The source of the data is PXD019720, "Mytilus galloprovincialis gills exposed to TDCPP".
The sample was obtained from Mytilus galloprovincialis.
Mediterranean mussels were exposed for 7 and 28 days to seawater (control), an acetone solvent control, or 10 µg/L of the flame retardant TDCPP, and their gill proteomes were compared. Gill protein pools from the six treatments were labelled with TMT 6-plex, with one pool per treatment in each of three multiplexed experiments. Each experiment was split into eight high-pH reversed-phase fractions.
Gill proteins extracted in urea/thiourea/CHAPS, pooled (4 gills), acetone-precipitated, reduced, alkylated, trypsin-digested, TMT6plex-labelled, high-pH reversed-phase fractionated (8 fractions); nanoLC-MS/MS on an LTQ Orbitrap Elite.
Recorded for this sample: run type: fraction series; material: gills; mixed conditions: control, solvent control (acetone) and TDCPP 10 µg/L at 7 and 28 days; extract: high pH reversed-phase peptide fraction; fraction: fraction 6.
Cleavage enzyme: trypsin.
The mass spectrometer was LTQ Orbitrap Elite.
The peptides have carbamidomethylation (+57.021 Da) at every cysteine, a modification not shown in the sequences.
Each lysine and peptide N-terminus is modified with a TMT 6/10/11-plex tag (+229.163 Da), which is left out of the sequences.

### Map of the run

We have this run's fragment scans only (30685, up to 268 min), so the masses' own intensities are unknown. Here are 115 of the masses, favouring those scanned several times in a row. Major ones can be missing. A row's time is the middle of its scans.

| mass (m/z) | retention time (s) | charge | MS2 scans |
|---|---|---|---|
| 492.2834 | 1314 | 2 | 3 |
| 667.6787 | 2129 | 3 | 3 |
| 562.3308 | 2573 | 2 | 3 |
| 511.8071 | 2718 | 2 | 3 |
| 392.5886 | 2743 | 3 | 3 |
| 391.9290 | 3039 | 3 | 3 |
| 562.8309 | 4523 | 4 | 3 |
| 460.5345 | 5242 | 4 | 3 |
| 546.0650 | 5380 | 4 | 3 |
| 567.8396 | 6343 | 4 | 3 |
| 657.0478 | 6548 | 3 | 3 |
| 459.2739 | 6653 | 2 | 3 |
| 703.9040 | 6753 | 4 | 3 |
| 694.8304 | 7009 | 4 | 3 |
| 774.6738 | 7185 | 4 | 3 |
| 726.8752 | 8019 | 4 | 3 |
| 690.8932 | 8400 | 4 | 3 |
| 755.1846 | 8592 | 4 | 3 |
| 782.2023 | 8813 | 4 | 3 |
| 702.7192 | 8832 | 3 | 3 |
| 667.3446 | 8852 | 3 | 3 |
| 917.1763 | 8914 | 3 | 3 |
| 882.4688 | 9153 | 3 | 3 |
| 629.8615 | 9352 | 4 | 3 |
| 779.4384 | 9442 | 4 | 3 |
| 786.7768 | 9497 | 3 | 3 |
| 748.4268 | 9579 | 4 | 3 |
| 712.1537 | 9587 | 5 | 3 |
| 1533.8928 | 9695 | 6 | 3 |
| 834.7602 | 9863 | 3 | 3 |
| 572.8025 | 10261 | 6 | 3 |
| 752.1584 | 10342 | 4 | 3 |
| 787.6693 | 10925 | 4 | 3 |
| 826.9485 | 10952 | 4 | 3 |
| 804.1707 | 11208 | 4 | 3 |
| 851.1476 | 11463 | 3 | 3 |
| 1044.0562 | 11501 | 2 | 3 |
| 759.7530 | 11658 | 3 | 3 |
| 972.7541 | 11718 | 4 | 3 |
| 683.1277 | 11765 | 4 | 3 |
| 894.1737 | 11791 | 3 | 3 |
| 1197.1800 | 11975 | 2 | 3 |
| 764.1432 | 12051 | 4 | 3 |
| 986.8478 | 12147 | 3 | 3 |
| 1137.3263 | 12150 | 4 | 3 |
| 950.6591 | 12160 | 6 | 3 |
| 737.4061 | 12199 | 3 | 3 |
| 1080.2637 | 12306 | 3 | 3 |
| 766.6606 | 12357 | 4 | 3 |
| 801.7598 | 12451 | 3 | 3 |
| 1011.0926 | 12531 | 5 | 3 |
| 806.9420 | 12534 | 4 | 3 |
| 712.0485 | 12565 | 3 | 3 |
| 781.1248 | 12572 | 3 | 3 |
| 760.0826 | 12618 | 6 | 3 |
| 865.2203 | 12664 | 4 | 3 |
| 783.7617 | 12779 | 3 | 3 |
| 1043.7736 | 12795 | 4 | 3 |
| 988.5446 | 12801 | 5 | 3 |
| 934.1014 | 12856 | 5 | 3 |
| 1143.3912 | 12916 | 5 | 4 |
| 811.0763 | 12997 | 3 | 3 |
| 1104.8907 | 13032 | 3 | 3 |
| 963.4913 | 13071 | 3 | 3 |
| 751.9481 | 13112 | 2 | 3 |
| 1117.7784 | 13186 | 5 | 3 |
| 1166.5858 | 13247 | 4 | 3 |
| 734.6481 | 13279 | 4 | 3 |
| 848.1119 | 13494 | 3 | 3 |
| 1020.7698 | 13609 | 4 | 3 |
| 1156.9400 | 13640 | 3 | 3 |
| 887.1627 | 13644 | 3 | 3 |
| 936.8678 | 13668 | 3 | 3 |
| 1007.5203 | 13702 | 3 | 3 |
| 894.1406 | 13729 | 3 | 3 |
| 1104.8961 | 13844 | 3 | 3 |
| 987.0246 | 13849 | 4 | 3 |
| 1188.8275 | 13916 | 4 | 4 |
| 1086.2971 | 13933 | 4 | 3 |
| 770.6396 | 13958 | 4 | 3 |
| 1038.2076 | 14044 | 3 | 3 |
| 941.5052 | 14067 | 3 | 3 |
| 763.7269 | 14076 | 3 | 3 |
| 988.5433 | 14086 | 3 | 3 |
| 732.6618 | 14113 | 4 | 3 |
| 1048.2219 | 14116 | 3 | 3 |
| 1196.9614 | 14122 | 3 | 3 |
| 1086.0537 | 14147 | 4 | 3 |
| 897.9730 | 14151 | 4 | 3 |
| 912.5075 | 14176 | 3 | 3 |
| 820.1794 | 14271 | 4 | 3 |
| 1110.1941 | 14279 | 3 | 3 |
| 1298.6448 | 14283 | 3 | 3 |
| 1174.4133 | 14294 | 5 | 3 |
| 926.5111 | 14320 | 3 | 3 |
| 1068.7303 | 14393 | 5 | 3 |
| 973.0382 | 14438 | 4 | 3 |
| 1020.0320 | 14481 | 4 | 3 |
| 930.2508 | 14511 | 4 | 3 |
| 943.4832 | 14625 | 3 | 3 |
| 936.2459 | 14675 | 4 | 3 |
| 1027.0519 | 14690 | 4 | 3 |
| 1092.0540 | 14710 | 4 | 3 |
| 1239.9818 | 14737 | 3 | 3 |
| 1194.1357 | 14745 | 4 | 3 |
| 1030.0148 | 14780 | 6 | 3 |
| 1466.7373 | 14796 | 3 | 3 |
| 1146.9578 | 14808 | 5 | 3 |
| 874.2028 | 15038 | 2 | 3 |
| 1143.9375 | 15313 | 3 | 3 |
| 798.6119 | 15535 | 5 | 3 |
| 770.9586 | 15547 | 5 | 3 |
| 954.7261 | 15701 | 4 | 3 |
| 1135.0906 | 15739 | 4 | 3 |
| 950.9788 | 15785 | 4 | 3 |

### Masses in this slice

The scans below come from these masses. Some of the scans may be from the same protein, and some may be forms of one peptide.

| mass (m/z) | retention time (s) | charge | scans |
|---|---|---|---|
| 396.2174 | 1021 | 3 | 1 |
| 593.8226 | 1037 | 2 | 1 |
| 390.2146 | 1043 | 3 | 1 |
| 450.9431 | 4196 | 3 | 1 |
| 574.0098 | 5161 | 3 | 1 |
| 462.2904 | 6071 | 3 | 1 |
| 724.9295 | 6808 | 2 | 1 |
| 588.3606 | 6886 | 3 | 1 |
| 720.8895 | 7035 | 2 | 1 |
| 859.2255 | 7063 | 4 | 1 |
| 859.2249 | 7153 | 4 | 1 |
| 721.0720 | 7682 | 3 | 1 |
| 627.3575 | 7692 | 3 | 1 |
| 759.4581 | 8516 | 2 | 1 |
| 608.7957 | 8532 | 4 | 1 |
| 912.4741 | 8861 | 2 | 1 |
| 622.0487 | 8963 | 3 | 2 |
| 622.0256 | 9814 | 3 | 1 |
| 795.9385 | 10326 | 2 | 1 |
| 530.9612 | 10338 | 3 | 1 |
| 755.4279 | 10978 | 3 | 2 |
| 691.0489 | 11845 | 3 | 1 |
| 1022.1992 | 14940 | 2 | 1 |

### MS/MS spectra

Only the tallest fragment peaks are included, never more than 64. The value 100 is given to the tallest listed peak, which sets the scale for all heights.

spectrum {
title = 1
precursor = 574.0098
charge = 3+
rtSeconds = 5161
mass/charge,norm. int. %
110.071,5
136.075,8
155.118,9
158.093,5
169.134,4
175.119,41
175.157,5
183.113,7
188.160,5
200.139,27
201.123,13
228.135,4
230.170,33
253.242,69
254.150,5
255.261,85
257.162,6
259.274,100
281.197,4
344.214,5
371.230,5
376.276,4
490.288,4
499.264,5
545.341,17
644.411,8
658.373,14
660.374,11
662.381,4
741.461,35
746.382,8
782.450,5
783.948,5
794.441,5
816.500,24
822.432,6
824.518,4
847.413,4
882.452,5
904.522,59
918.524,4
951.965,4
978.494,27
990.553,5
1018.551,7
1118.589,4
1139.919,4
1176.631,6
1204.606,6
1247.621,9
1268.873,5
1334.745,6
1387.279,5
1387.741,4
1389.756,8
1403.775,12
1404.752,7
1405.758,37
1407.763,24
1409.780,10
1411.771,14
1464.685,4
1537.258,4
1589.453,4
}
Candidates:
- NKDYPVGTIVR - 99%
Explained peaks: y1 (175.119) | y5 (545.341) | y6 (644.411) | y7 (741.461) | y7^2 (371.230) | y8 (904.522) | b1 (344.214) | b3 (816.500) | b4^2 (490.288) | y1-NH3 (158.093) | y2-NH3 (257.162) | b8-H2O^2 (658.373) | int(PVG) (254.150) | imm. Y (136.075) | intact tag (230.170)

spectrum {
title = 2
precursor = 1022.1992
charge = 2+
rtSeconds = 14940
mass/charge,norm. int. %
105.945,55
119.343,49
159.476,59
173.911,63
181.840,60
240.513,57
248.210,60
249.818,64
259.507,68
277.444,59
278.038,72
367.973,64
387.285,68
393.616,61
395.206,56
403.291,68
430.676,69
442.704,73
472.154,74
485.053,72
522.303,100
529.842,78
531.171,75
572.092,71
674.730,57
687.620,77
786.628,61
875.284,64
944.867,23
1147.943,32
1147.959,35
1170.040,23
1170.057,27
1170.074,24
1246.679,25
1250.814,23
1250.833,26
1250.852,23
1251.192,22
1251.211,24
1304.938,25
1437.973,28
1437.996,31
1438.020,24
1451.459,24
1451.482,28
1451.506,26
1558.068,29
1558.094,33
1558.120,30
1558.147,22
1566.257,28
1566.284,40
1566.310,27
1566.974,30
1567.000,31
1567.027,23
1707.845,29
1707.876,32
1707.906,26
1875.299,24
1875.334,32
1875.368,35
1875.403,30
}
Candidates: unknown

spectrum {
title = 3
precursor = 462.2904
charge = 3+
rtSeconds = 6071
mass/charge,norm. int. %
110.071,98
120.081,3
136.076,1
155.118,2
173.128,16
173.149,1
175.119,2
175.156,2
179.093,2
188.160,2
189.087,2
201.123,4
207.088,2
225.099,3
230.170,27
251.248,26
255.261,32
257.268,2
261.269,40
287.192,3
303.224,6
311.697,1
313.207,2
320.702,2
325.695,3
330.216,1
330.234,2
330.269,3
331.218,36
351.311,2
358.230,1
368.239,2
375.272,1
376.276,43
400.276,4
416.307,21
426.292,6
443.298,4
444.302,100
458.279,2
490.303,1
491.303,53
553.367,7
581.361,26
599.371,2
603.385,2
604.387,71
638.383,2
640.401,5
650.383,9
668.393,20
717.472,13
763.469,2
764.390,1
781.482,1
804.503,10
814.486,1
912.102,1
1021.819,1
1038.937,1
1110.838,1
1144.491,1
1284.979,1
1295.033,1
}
Candidates:
- TLHSILDK - 99%
Explained peaks: y1 (376.276) | y2 (491.303) | y3 (604.387) | y4 (717.472) | y5 (804.503) | b1 (331.218) | b2 (444.302) | b3 (581.361) | b4 (668.393) | b5 (781.482) | b2-H2O (426.292) | b4-H2O (650.383) | b4-H2O^2 (325.695) | b5-H2O (763.469) | a1 (303.224) | a2 (416.307) | a3 (553.367) | a4 (640.401) | int(SI-CO) (173.128) | int(SI) (201.123) | int(HS-H2O) (207.088) | int(HS) (225.099) | imm. H (110.071) | intact tag (230.170)

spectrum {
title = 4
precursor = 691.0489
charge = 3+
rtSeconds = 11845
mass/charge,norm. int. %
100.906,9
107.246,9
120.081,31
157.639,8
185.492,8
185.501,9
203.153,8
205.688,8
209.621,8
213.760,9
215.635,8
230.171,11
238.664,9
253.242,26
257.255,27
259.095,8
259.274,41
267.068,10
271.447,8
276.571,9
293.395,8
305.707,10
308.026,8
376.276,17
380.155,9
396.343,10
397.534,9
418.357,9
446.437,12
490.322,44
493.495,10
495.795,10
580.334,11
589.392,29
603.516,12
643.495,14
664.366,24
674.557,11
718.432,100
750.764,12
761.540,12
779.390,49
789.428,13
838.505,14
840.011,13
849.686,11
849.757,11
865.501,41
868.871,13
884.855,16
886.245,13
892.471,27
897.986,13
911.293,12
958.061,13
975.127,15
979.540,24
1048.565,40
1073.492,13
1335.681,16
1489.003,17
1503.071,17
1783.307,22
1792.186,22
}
Candidates:
- IFVEFNSIIDCQK - 99%
Explained peaks: y1 (376.276) | y3 (664.366) | y4 (779.390) | y5 (892.471) | b2 (490.322) | b3 (589.392) | b4 (718.432) | b5 (865.501) | b6 (979.540) | y9-H2O (1335.681) | b7-H2O (1048.565) | imm. F (120.081) | intact tag (230.171)

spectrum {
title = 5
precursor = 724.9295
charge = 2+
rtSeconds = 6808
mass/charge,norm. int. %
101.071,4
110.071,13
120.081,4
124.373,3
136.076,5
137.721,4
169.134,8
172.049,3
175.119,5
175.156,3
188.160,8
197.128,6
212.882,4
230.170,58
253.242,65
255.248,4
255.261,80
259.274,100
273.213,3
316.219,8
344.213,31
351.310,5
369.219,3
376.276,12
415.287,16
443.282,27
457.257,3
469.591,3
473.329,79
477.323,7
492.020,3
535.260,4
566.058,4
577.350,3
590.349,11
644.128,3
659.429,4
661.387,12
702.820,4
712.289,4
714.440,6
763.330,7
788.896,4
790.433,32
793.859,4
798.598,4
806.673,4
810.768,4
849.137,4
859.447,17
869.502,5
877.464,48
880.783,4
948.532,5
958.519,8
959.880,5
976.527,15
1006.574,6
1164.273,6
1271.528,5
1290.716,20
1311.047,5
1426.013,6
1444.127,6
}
Candidates:
- NVFAESVPK - 99%
Explained peaks: y1 (376.276) | y2 (473.329) | y4 (659.429) | y7 (1006.574) | b1 (344.213) | b2 (443.282) | b3 (590.349) | b4 (661.387) | b5 (790.433) | b6 (877.464) | b7 (976.527) | b6-H2O (859.447) | b7-H2O (958.519) | a1 (316.219) | a2 (415.287) | a7 (948.532) | imm. F (120.081) | intact tag (230.170)

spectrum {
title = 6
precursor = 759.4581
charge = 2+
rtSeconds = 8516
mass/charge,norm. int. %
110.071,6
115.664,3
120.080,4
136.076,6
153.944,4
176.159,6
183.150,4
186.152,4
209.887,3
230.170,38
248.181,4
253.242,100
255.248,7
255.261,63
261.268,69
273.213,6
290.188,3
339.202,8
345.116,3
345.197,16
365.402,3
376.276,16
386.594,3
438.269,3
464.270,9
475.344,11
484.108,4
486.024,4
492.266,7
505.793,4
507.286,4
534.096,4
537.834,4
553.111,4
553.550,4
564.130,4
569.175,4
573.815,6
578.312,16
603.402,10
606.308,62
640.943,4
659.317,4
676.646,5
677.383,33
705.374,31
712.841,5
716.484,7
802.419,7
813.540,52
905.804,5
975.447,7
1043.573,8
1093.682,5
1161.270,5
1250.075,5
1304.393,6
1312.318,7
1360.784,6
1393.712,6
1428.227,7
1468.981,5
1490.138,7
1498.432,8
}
Candidates:
- DFNVPLQVK - 99%
Explained peaks: y1 (376.276) | y2 (475.344) | y3 (603.402) | y4 (716.484) | y5 (813.540) | b1 (345.197) | b2 (492.266) | b3 (606.308) | b4 (705.374) | b7 (1043.573) | a2 (464.270) | a3 (578.312) | a4 (677.383) | int(PLQ) (339.202) | int(VPLQ) (438.269) | imm. F (120.080) | intact tag (230.170)

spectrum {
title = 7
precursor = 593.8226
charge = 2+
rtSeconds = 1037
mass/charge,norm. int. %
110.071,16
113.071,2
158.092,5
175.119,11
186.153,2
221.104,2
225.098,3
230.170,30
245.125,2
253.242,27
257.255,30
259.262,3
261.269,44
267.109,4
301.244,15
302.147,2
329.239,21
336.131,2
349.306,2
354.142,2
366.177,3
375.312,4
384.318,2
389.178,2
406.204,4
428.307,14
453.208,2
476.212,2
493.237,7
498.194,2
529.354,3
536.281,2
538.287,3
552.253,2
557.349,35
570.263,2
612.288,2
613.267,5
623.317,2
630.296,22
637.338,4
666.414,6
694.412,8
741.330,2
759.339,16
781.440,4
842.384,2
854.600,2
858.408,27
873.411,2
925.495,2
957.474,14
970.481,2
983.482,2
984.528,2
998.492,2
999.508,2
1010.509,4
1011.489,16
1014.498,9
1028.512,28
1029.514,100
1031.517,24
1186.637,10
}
Candidates:
- VVEHSSGSR - 99%
Explained peaks: y1 (175.119) | y4 (406.204) | y5 (493.237) | y6 (630.296) | y7 (759.339) | y8 (858.408) | b1 (329.239) | b2 (428.307) | b3 (557.349) | b4 (694.412) | b5 (781.440) | b7 (925.495) | y1-NH3 (158.092) | y2-NH3 (245.125) | y3-NH3 (302.147) | y4-NH3 (389.178) | y5-NH3 (476.212) | y6-H2O (612.288) | y6-NH3 (613.267) | y7-H2O (741.330) | a1 (301.244) | a3 (529.354) | a4 (666.414) | precursor (1186.637) | int(EHS-H2O) (336.131) | int(EHS) (354.142) | int(VEH) (366.177) | int(VEHS) (453.208) | imm. H (110.071) | intact tag (230.170)

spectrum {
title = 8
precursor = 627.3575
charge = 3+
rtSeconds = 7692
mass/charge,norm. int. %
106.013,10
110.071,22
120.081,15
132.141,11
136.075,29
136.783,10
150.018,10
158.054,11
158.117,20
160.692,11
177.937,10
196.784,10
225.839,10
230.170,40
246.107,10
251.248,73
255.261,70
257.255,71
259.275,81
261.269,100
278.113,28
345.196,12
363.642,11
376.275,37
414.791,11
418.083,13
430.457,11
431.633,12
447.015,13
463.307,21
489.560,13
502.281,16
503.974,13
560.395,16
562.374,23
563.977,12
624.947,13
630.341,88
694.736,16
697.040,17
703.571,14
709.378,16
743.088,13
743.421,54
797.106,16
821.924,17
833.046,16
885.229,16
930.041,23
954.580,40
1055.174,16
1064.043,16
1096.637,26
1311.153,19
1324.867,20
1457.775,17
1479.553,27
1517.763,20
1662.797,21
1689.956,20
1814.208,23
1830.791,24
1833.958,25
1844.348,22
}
Candidates:
- SGGAQLLSDM[+15.9949]IVSK - 90%
Explained peaks: y1 (376.275) | y2 (463.307) | y3 (562.374) | b4 (502.281) | b5 (630.341) | b6 (743.421) | intact tag (230.170)

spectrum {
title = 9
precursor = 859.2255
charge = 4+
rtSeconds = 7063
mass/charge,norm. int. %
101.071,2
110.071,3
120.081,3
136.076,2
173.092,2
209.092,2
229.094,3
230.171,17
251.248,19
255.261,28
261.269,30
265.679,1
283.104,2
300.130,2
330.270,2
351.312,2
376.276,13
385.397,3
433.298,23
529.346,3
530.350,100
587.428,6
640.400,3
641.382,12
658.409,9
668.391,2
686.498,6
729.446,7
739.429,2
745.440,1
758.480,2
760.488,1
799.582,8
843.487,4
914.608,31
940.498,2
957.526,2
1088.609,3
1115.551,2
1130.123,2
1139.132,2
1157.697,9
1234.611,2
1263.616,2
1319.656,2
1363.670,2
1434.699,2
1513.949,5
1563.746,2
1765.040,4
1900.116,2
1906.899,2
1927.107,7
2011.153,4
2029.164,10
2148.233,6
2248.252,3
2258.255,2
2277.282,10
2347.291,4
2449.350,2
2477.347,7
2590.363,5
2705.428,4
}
Candidates:
- KVIN[+0.9840]GADKYSYTFTAENNAQPGK - 99%
Explained peaks: y1 (376.276) | y2 (433.298) | y3 (530.350) | y3^2 (265.679) | y4 (658.409) | y5 (729.446) | y6 (843.487) | y7 (957.526) | b1 (587.428) | b2 (686.498) | b3 (799.582) | b4 (914.608) | b7 (1157.697) | b10 (1765.040) | b12 (2029.164) | b13^2 (1088.609) | b14 (2277.282) | b14^2 (1139.132) | b16 (2477.347) | b18 (2705.428) | y4-H2O (640.400) | y4-NH3 (641.382) | y7-NH3 (940.498) | b12-H2O (2011.153) | b14-H2O^2 (1130.123) | a16 (2449.350) | int(TA) (173.092) | int(NN) (229.094) | int(NNA) (300.130) | imm. Q (101.071) | imm. F (120.081) | imm. Y (136.076) | intact tag (230.171)

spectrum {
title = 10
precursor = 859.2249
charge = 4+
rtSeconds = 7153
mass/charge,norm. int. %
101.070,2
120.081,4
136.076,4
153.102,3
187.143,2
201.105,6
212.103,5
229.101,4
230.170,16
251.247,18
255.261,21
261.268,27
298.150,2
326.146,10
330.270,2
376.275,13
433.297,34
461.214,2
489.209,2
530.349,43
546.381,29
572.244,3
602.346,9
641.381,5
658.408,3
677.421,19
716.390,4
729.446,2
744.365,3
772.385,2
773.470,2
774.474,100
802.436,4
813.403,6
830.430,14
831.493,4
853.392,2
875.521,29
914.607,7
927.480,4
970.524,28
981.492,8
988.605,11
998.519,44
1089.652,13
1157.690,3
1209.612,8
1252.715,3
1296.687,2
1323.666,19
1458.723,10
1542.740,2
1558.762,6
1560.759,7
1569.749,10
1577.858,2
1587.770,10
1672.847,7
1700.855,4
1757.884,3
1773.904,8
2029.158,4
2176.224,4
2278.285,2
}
The same precursor as scan 9. Shared peaks include that scan's b4, b7, b12, y1, y2, y3, y4 and y5.
Candidates:
- KVIN[+0.9840]GADKYSYTFTAENNAQPGK - 85%
Explained peaks: y1 (376.275) | y2 (433.297) | y3 (530.349) | y4 (658.408) | y5 (729.446) | b4 (914.607) | b7 (1157.690) | b12 (2029.158) | b13 (2176.224) | y4-NH3 (641.381) | imm. Q (101.070) | imm. F (120.081) | imm. Y (136.076) | intact tag (230.170)

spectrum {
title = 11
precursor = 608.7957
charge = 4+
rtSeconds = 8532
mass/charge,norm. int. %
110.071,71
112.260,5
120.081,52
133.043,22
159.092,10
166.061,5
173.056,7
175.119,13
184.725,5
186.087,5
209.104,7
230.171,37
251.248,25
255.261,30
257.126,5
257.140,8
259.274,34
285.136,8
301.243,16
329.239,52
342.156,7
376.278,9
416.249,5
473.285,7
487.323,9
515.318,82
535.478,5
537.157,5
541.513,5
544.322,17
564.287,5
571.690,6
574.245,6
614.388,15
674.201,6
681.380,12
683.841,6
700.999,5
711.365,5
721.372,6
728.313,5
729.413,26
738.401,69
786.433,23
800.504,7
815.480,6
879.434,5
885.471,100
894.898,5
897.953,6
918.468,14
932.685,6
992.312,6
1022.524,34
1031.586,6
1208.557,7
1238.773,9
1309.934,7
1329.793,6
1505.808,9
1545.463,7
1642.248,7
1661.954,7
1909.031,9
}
Candidates:
- VWVDGCFDMAHFGHANAIR - 99%
Explained peaks: y1 (175.119) | y4 (473.285) | y5 (544.322) | y6 (681.380) | y7 (738.401) | y8 (885.471) | y9 (1022.524) | b1 (329.239) | b2 (515.318) | b3 (614.388) | b4 (729.413) | b5 (786.433) | b8 (1208.557) | y7-NH3 (721.372) | a1 (301.243) | a2 (487.323) | int(DG) (173.056) | int(AN) (186.087) | int(AH) (209.104) | int(ANA) (257.126) | int(HF-CO) (257.140) | int(HF) (285.136) | int(HFG) (342.156) | imm. H (110.071) | imm. F (120.081) | imm. C(cam) (133.043) | imm. W (159.092) | intact tag (230.171)

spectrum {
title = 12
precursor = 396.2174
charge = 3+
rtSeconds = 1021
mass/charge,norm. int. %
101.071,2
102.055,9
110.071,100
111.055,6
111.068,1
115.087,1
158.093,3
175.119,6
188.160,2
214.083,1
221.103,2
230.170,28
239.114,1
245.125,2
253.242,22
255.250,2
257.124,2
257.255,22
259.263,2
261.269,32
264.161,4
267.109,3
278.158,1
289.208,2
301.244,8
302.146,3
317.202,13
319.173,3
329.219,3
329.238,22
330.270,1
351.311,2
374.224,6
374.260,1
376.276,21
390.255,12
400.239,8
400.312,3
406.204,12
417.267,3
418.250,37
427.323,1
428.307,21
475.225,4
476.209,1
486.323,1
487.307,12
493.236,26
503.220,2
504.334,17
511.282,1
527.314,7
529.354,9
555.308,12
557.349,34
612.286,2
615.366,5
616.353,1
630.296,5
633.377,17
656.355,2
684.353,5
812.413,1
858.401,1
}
Same neutral mass as scan 7, in a different charge state and at about the same time. Shared peaks include scan 7's b1, b2, b3, y1, y4, y5, y6 and y8.
Candidates:
- VVEHSSGSR - 99%
Explained peaks: y1 (175.119) | y3 (319.173) | y4 (406.204) | y5 (493.236) | y6 (630.296) | y8 (858.401) | b1 (329.238) | b2 (428.307) | b3 (557.349) | y1-NH3 (158.093) | y2-NH3 (245.125) | y3-NH3 (302.146) | y5-H2O (475.225) | y5-NH3 (476.209) | y6-H2O (612.286) | a1 (301.244) | a2 (400.312) | a3 (529.354) | int(EH-CO) (239.114) | int(EH) (267.109) | imm. E (102.055) | imm. H (110.071) | intact tag (230.170)

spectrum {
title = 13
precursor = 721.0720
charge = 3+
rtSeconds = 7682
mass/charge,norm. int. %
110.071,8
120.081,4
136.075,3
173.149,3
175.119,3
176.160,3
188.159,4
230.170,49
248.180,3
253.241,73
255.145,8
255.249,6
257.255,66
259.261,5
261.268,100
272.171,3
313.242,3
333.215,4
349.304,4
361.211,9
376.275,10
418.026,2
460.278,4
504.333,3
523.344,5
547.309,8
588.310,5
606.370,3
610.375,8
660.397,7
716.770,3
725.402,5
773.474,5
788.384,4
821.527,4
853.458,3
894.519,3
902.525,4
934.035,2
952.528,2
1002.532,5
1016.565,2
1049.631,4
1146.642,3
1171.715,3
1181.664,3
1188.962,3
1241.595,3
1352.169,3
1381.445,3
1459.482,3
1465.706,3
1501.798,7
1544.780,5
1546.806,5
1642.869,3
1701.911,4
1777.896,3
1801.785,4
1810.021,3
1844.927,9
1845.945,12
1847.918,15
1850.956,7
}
Candidates:
- MVSLIENKAESTQPR - 90%
Explained peaks: y1 (175.119) | y2 (272.171) | y5 (588.310) | y7 (788.384) | y11 (1501.798) | y13 (1701.911) | b1 (361.211) | b2 (460.278) | b3 (547.309) | b4 (660.397) | b5 (773.474) | b6 (902.525) | b7 (1016.565) | y2-NH3 (255.145) | a1 (333.215) | intact tag (230.170)

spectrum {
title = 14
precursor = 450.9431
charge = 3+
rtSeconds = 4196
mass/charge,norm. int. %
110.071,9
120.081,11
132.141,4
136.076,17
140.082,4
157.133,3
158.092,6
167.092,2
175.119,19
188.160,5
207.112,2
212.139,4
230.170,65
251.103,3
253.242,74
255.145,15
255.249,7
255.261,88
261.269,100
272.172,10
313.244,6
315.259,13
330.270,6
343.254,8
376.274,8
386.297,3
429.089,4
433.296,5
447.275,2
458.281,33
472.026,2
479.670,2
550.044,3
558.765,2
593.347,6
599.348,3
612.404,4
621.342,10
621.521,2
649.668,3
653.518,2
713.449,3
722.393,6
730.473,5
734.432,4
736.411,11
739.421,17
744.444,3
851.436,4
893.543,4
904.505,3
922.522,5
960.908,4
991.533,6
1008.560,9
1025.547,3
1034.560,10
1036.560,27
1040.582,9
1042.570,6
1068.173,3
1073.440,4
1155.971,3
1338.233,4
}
Candidates:
- IDYTKPR - 99%
Explained peaks: y1 (175.119) | y2 (272.172) | y4 (730.473) | y5 (893.543) | y5^2 (447.275) | y6 (1008.560) | b1 (343.254) | b2 (458.281) | b3 (621.342) | b4 (722.393) | y1-NH3 (158.092) | y2-NH3 (255.145) | y3-NH3 (612.404) | y4-NH3 (713.449) | y6-NH3 (991.533) | a1 (315.259) | a3 (593.347) | imm. Y (136.076) | intact tag (230.170)

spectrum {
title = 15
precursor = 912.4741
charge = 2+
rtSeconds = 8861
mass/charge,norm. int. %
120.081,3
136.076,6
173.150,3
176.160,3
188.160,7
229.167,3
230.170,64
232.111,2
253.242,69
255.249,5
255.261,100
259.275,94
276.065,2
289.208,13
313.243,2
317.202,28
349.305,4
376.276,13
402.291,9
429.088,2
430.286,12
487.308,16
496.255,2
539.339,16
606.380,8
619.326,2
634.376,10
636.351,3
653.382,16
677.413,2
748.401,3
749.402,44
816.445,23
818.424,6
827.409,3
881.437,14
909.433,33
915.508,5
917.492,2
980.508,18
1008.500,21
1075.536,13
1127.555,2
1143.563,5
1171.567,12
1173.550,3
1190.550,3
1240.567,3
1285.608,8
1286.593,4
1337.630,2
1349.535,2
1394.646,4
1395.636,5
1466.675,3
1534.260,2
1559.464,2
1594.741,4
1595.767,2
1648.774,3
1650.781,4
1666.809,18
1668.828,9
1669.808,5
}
Candidates:
- SLGFDCVYNYK - 99%
Explained peaks: y1 (376.276) | y2 (539.339) | y3 (653.382) | y4 (816.445) | y5 (915.508) | y6 (1075.536) | y8 (1337.630) | b1 (317.202) | b2 (430.286) | b3 (487.308) | b4 (634.376) | b5 (749.402) | b6 (909.433) | b7 (1008.500) | b8 (1171.567) | b9 (1285.608) | y3-NH3 (636.351) | y7-NH3 (1173.550) | a1 (289.208) | a2 (402.291) | a4 (606.380) | a6 (881.437) | a7 (980.508) | a8 (1143.563) | imm. F (120.081) | imm. Y (136.076) | intact tag (230.170)

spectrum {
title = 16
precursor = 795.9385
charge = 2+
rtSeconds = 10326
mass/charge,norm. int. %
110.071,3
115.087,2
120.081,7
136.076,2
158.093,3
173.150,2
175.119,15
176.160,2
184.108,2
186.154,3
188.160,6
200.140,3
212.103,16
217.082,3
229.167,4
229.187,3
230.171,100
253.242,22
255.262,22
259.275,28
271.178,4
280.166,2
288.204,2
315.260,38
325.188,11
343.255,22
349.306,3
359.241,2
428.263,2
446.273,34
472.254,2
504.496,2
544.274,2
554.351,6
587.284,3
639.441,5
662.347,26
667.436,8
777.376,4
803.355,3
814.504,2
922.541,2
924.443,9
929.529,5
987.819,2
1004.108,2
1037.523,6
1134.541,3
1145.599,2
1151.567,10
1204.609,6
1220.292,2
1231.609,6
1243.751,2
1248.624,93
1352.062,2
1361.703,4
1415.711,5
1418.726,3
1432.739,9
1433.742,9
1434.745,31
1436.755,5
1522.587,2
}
Candidates:
- IPNIFDTDSALR - 99%
Explained peaks: y1 (175.119) | y2 (288.204) | y3 (359.241) | y4 (446.273) | y6 (662.347) | y7 (777.376) | y8 (924.443) | y9 (1037.523) | y10 (1151.567) | y11 (1248.624) | b1 (343.255) | b3 (554.351) | b4 (667.436) | b5 (814.504) | b6 (929.529) | b8 (1145.599) | y1-NH3 (158.093) | y2-NH3 (271.178) | y4-H2O (428.263) | y5-NH3 (544.274) | y10-NH3 (1134.541) | a1 (315.260) | a4 (639.441) | int(PN-CO) (184.108) | int(PN) (212.103) | int(DT) (217.082) | int(PNI) (325.188) | int(PNIF) (472.254) | int(PNIFD) (587.284) | imm. F (120.081) | intact tag (230.171)

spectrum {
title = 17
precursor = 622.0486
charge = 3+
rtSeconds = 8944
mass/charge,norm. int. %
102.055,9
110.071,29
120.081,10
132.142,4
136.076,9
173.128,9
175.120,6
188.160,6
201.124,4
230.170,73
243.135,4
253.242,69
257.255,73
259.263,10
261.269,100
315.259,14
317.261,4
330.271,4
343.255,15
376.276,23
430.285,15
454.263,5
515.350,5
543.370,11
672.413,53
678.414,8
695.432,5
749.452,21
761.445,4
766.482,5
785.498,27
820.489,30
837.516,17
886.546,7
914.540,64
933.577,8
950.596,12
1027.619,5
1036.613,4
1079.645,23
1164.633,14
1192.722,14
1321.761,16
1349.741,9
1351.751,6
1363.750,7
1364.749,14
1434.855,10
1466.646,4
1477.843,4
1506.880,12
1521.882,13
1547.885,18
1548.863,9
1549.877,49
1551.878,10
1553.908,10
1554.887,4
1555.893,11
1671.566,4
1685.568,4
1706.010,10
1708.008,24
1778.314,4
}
Candidates:
- LSLELEIAAYRK - 99%
Explained peaks: y1 (376.276) | y3 (695.432) | y4 (766.482) | y5 (837.516) | y6 (950.596) | y7 (1079.645) | y8 (1192.722) | y9 (1321.761) | y10 (1434.855) | y11 (1521.882) | y11^2 (761.445) | b1 (343.255) | b2 (430.285) | b3 (543.370) | b4 (672.413) | b5 (785.498) | b6 (914.540) | b7 (1027.619) | y2-NH3 (515.350) | y3-NH3 (678.414) | y4-NH3 (749.452) | y5-NH3 (820.489) | y6-NH3 (933.577) | a1 (315.259) | a6 (886.546) | imm. E (102.055) | imm. Y (136.076) | intact tag (230.170)

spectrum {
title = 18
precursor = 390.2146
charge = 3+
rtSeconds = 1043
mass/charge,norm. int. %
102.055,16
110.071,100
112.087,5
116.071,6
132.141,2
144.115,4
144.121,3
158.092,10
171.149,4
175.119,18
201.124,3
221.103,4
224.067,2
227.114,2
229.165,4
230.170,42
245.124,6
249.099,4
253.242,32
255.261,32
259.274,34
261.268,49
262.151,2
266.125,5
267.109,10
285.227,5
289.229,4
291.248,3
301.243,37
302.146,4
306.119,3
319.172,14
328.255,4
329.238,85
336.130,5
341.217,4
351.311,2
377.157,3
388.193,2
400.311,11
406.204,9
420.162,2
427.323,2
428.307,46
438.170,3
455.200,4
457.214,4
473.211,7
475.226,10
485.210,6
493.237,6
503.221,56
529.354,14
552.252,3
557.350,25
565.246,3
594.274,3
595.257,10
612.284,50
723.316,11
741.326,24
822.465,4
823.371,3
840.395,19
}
Against scan 12, this peptide measures about 18.01 Da lighter. Shared peaks include scan 12's b1, b2, b3, y1, y3 and y4. Shifted by that mass: that scan's y5 to 475.226, y6 to 612.284, y8 to 840.395.
Candidates:
- VVEHS[-18.0106]SGSR - 85%
Explained peaks: y1 (175.119) | y2 (262.151) | y3 (319.172) | y4 (406.204) | y5 (475.226) | y6 (612.284) | y7 (741.326) | y8 (840.395) | b1 (329.238) | b2 (428.307) | b3 (557.350) | y1-NH3 (158.092) | y2-NH3 (245.124) | y3-NH3 (302.146) | y4-H2O (388.193) | y5-H2O (457.214) | y6-H2O (594.274) | y6-NH3 (595.257) | y7-H2O (723.316) | y8-NH3 (823.371) | a1 (301.243) | a2 (400.311) | a3 (529.354) | int(EH-H2O) (249.099) | int(EH) (267.109) | int(EHS[-18.0106]) (336.130) | imm. E (102.055) | imm. H (110.071) | imm. R-NH3 (112.087) | intact tag (230.170)

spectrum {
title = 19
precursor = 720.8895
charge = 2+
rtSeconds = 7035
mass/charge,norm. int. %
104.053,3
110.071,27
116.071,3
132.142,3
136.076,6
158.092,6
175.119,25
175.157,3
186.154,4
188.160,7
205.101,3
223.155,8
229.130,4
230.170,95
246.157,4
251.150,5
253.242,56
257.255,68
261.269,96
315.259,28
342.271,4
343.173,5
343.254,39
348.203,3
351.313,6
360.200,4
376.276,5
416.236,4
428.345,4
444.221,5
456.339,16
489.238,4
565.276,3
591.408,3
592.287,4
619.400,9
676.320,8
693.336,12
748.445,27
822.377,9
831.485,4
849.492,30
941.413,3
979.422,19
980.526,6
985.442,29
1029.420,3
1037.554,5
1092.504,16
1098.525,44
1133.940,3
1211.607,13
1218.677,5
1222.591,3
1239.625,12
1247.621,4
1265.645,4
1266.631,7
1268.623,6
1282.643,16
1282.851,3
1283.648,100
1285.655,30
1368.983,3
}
Candidates:
- IIYETMTNAR - 99%
Explained peaks: y1 (175.119) | y2 (246.157) | y3 (360.200) | y5 (592.287) | y6 (693.336) | y7 (822.377) | y8 (985.442) | y9 (1098.525) | b1 (343.254) | b2 (456.339) | b3 (619.400) | b4 (748.445) | b5 (849.492) | b6 (980.526) | y1-NH3 (158.092) | y2-NH3 (229.130) | y3-NH3 (343.173) | y4-NH3 (444.221) | b5-H2O (831.485) | a1 (315.259) | a2 (428.345) | a3 (591.408) | imm. M (104.053) | imm. Y (136.076) | intact tag (230.170)

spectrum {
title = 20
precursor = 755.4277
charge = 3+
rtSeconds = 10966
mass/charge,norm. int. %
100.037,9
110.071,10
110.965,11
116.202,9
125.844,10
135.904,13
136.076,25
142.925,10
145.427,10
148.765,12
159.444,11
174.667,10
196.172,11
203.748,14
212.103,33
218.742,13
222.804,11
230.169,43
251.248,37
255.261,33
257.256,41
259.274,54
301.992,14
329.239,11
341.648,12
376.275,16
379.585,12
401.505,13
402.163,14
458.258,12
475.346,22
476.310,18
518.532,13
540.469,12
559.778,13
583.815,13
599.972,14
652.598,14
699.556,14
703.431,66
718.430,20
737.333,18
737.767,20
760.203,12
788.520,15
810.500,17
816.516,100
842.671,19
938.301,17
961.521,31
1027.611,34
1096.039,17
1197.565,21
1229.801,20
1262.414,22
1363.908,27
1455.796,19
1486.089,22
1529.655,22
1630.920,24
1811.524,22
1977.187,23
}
Candidates:
- VFIGGLPNYLNEDQVK - 99%
Explained peaks: y1 (376.275) | y2 (475.346) | y4 (718.430) | y6 (961.521) | b1 (329.239) | b2 (476.310) | b5 (703.431) | b6 (816.516) | b8 (1027.611) | a6 (788.520) | imm. Y (136.076) | intact tag (230.169)

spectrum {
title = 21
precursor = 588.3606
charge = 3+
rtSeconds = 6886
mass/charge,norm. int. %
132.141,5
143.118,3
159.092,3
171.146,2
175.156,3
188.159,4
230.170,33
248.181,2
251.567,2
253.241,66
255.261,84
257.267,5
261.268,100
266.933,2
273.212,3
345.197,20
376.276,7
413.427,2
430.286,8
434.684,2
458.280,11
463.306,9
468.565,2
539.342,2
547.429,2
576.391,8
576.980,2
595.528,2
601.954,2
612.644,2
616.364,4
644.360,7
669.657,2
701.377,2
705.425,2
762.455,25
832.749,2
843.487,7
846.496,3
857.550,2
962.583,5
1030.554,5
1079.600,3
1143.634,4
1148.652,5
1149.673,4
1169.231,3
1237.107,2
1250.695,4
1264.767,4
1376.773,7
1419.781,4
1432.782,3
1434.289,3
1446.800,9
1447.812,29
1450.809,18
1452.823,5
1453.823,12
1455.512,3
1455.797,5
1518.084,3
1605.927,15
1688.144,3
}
Candidates:
- DIWKGEISK - 99%
Explained peaks: y1 (376.276) | y2 (463.306) | y3 (576.391) | y5 (762.455) | b1 (345.197) | b2 (458.280) | b3 (644.360) | a2 (430.286) | a3 (616.364) | imm. W (159.092) | intact tag (230.170)

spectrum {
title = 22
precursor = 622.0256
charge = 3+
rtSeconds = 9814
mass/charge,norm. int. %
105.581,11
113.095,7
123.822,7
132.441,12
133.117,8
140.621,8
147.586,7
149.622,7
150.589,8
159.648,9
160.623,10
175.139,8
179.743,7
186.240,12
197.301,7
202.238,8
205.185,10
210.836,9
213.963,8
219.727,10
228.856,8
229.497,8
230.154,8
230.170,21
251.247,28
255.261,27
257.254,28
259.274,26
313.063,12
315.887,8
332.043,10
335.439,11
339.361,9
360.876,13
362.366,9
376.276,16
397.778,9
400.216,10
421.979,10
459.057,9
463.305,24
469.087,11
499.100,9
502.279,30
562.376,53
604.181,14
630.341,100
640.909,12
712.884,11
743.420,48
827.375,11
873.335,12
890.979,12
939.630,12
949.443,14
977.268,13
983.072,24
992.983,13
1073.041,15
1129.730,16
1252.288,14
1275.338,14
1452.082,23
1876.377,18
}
Against scan 8, the neutral mass is about 16.00 Da lighter. The peaks in common include that scan's b4, b5, b6, y1, y2 and y3.
Candidates:
- SGGAQLLSDMIVSK - 90%
Explained peaks: y1 (376.276) | y2 (463.305) | y3 (562.376) | b4 (502.279) | b5 (630.341) | b6 (743.420) | intact tag (230.170)

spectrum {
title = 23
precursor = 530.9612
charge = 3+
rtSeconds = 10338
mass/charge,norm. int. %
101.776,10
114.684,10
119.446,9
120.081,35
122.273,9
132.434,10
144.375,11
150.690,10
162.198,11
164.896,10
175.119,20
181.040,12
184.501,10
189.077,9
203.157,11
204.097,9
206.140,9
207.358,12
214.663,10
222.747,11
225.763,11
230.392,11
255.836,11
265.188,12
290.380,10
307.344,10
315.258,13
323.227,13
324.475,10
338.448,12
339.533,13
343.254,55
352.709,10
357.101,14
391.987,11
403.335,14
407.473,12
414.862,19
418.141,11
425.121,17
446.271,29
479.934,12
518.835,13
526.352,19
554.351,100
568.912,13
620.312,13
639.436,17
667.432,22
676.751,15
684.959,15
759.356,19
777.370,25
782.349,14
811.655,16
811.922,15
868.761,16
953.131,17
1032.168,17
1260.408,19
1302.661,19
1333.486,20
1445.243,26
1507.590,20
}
Same neutral mass as scan 16, at another charge and at about the same time. Shared peaks include scan 16's b1, b3, b4, y1, y4 and y7.
Candidates:
- IPNIFDTDSALR - 99%
Explained peaks: y1 (175.119) | y4 (446.271) | y7 (777.370) | b1 (343.254) | b3 (554.351) | b4 (667.432) | y7-H2O (759.356) | a1 (315.258) | a3 (526.352) | a4 (639.436) | imm. F (120.081)

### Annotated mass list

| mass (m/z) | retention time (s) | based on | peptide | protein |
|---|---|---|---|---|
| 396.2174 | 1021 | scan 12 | VVEHSSGSR | Uncharacterized protein (A0A8B6HIV7) |
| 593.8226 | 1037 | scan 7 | VVEHSSGSR | Uncharacterized protein (A0A8B6HIV7) |
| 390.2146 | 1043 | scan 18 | VVEHS[-18.0106]SGSR | Uncharacterized protein (A0A8B6HIV7) |
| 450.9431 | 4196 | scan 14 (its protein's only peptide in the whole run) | IDYTKPR | Transcription elongation factor SPT5 (A0A8B6DXZ5) (rests on one peptide) |
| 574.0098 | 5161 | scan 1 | NKDYPVGTIVR | Prostaglandin reductase 1 (A0A8B6GK88) |
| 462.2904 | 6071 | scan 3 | TLHSILDK | Uncharacterized protein (A0A8B6C383) |
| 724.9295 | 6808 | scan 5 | NVFAESVPK | Uncharacterized protein (A0A8B6C383) |
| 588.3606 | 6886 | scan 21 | DIWKGEISK | Uncharacterized protein (A0A8B6HIV7) |
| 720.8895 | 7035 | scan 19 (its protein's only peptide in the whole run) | IIYETMTNAR | Nucleolysin TIA-1/TIAR (A0A8B6E3L4) (rests on one peptide) |
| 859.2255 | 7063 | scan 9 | KVIN[+0.9840]GADKYSYTFTAENNAQPGK | Uncharacterized protein (A0A8B6HIV7) |
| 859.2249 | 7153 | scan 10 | KVIN[+0.9840]GADKYSYTFTAENNAQPGK | Uncharacterized protein (A0A8B6HIV7) |
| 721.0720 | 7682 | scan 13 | MVSLIENKAESTQPR | 14-3-3 protein epsilon (A0A8B6CCD5) |
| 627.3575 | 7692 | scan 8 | SGGAQLLSDM[+15.9949]IVSK | Uncharacterized protein (A0A8B6HIV7) |
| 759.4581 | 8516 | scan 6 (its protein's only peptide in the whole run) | DFNVPLQVK | PDZ domain-containing protein (A0A8B6CTR7) (rests on one peptide) |
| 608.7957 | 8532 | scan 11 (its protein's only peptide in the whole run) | VWVDGCFDMAHFGHANAIR | ethanolamine-phosphate cytidylyltransferase (A0A8B6HPI9) (rests on one peptide) |
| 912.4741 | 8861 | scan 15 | SLGFDCVYNYK | Prostaglandin reductase 1 (A0A8B6GK88) |
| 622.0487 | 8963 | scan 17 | LSLELEIAAYRK | Uncharacterized protein (A0A8B6HIV7) |
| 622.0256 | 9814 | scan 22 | SGGAQLLSDMIVSK | Uncharacterized protein (A0A8B6HIV7) |
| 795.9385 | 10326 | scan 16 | IPNIFDTDSALR | Uncharacterized protein (A0A8B6C383) |
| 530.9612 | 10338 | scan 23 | IPNIFDTDSALR | Uncharacterized protein (A0A8B6C383) |
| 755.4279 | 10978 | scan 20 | VFIGGLPNYLNEDQVK | Splicing factor U2AF subunit (A0A8B6BYF1) |
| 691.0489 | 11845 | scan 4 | IFVEFNSIIDCQK | Splicing factor U2AF subunit (A0A8B6BYF1) |
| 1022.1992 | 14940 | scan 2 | unassigned | - |

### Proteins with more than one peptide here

- Scans 1 and 15: 2 peptides of Prostaglandin reductase 1 (MGAL_10B049295, A0A8B6GK88). These scans cover residues 77-87 and 183-193 of its 326 residues.
- Scans 3, 5, 16 and 23: 3 peptides of Uncharacterized protein (MGAL_10B081893, A0A8B6C383). These scans cover residues 147-154, 253-264 and 433-441 of its 517 residues.
- Scans 4 and 20: 2 peptides of Splicing factor U2AF subunit (MGAL_10B034393, A0A8B6BYF1). These scans cover residues 245-260 and 404-416 of its 446 residues.
- Scans 7, 8, 9, 10, 12, 17, 18, 21 and 22: 5 peptides of Uncharacterized protein (MGAL_10B077567, A0A8B6HIV7). These scans cover residues 282-290, 414-425, 437-459 and 518-540 of its 590 residues.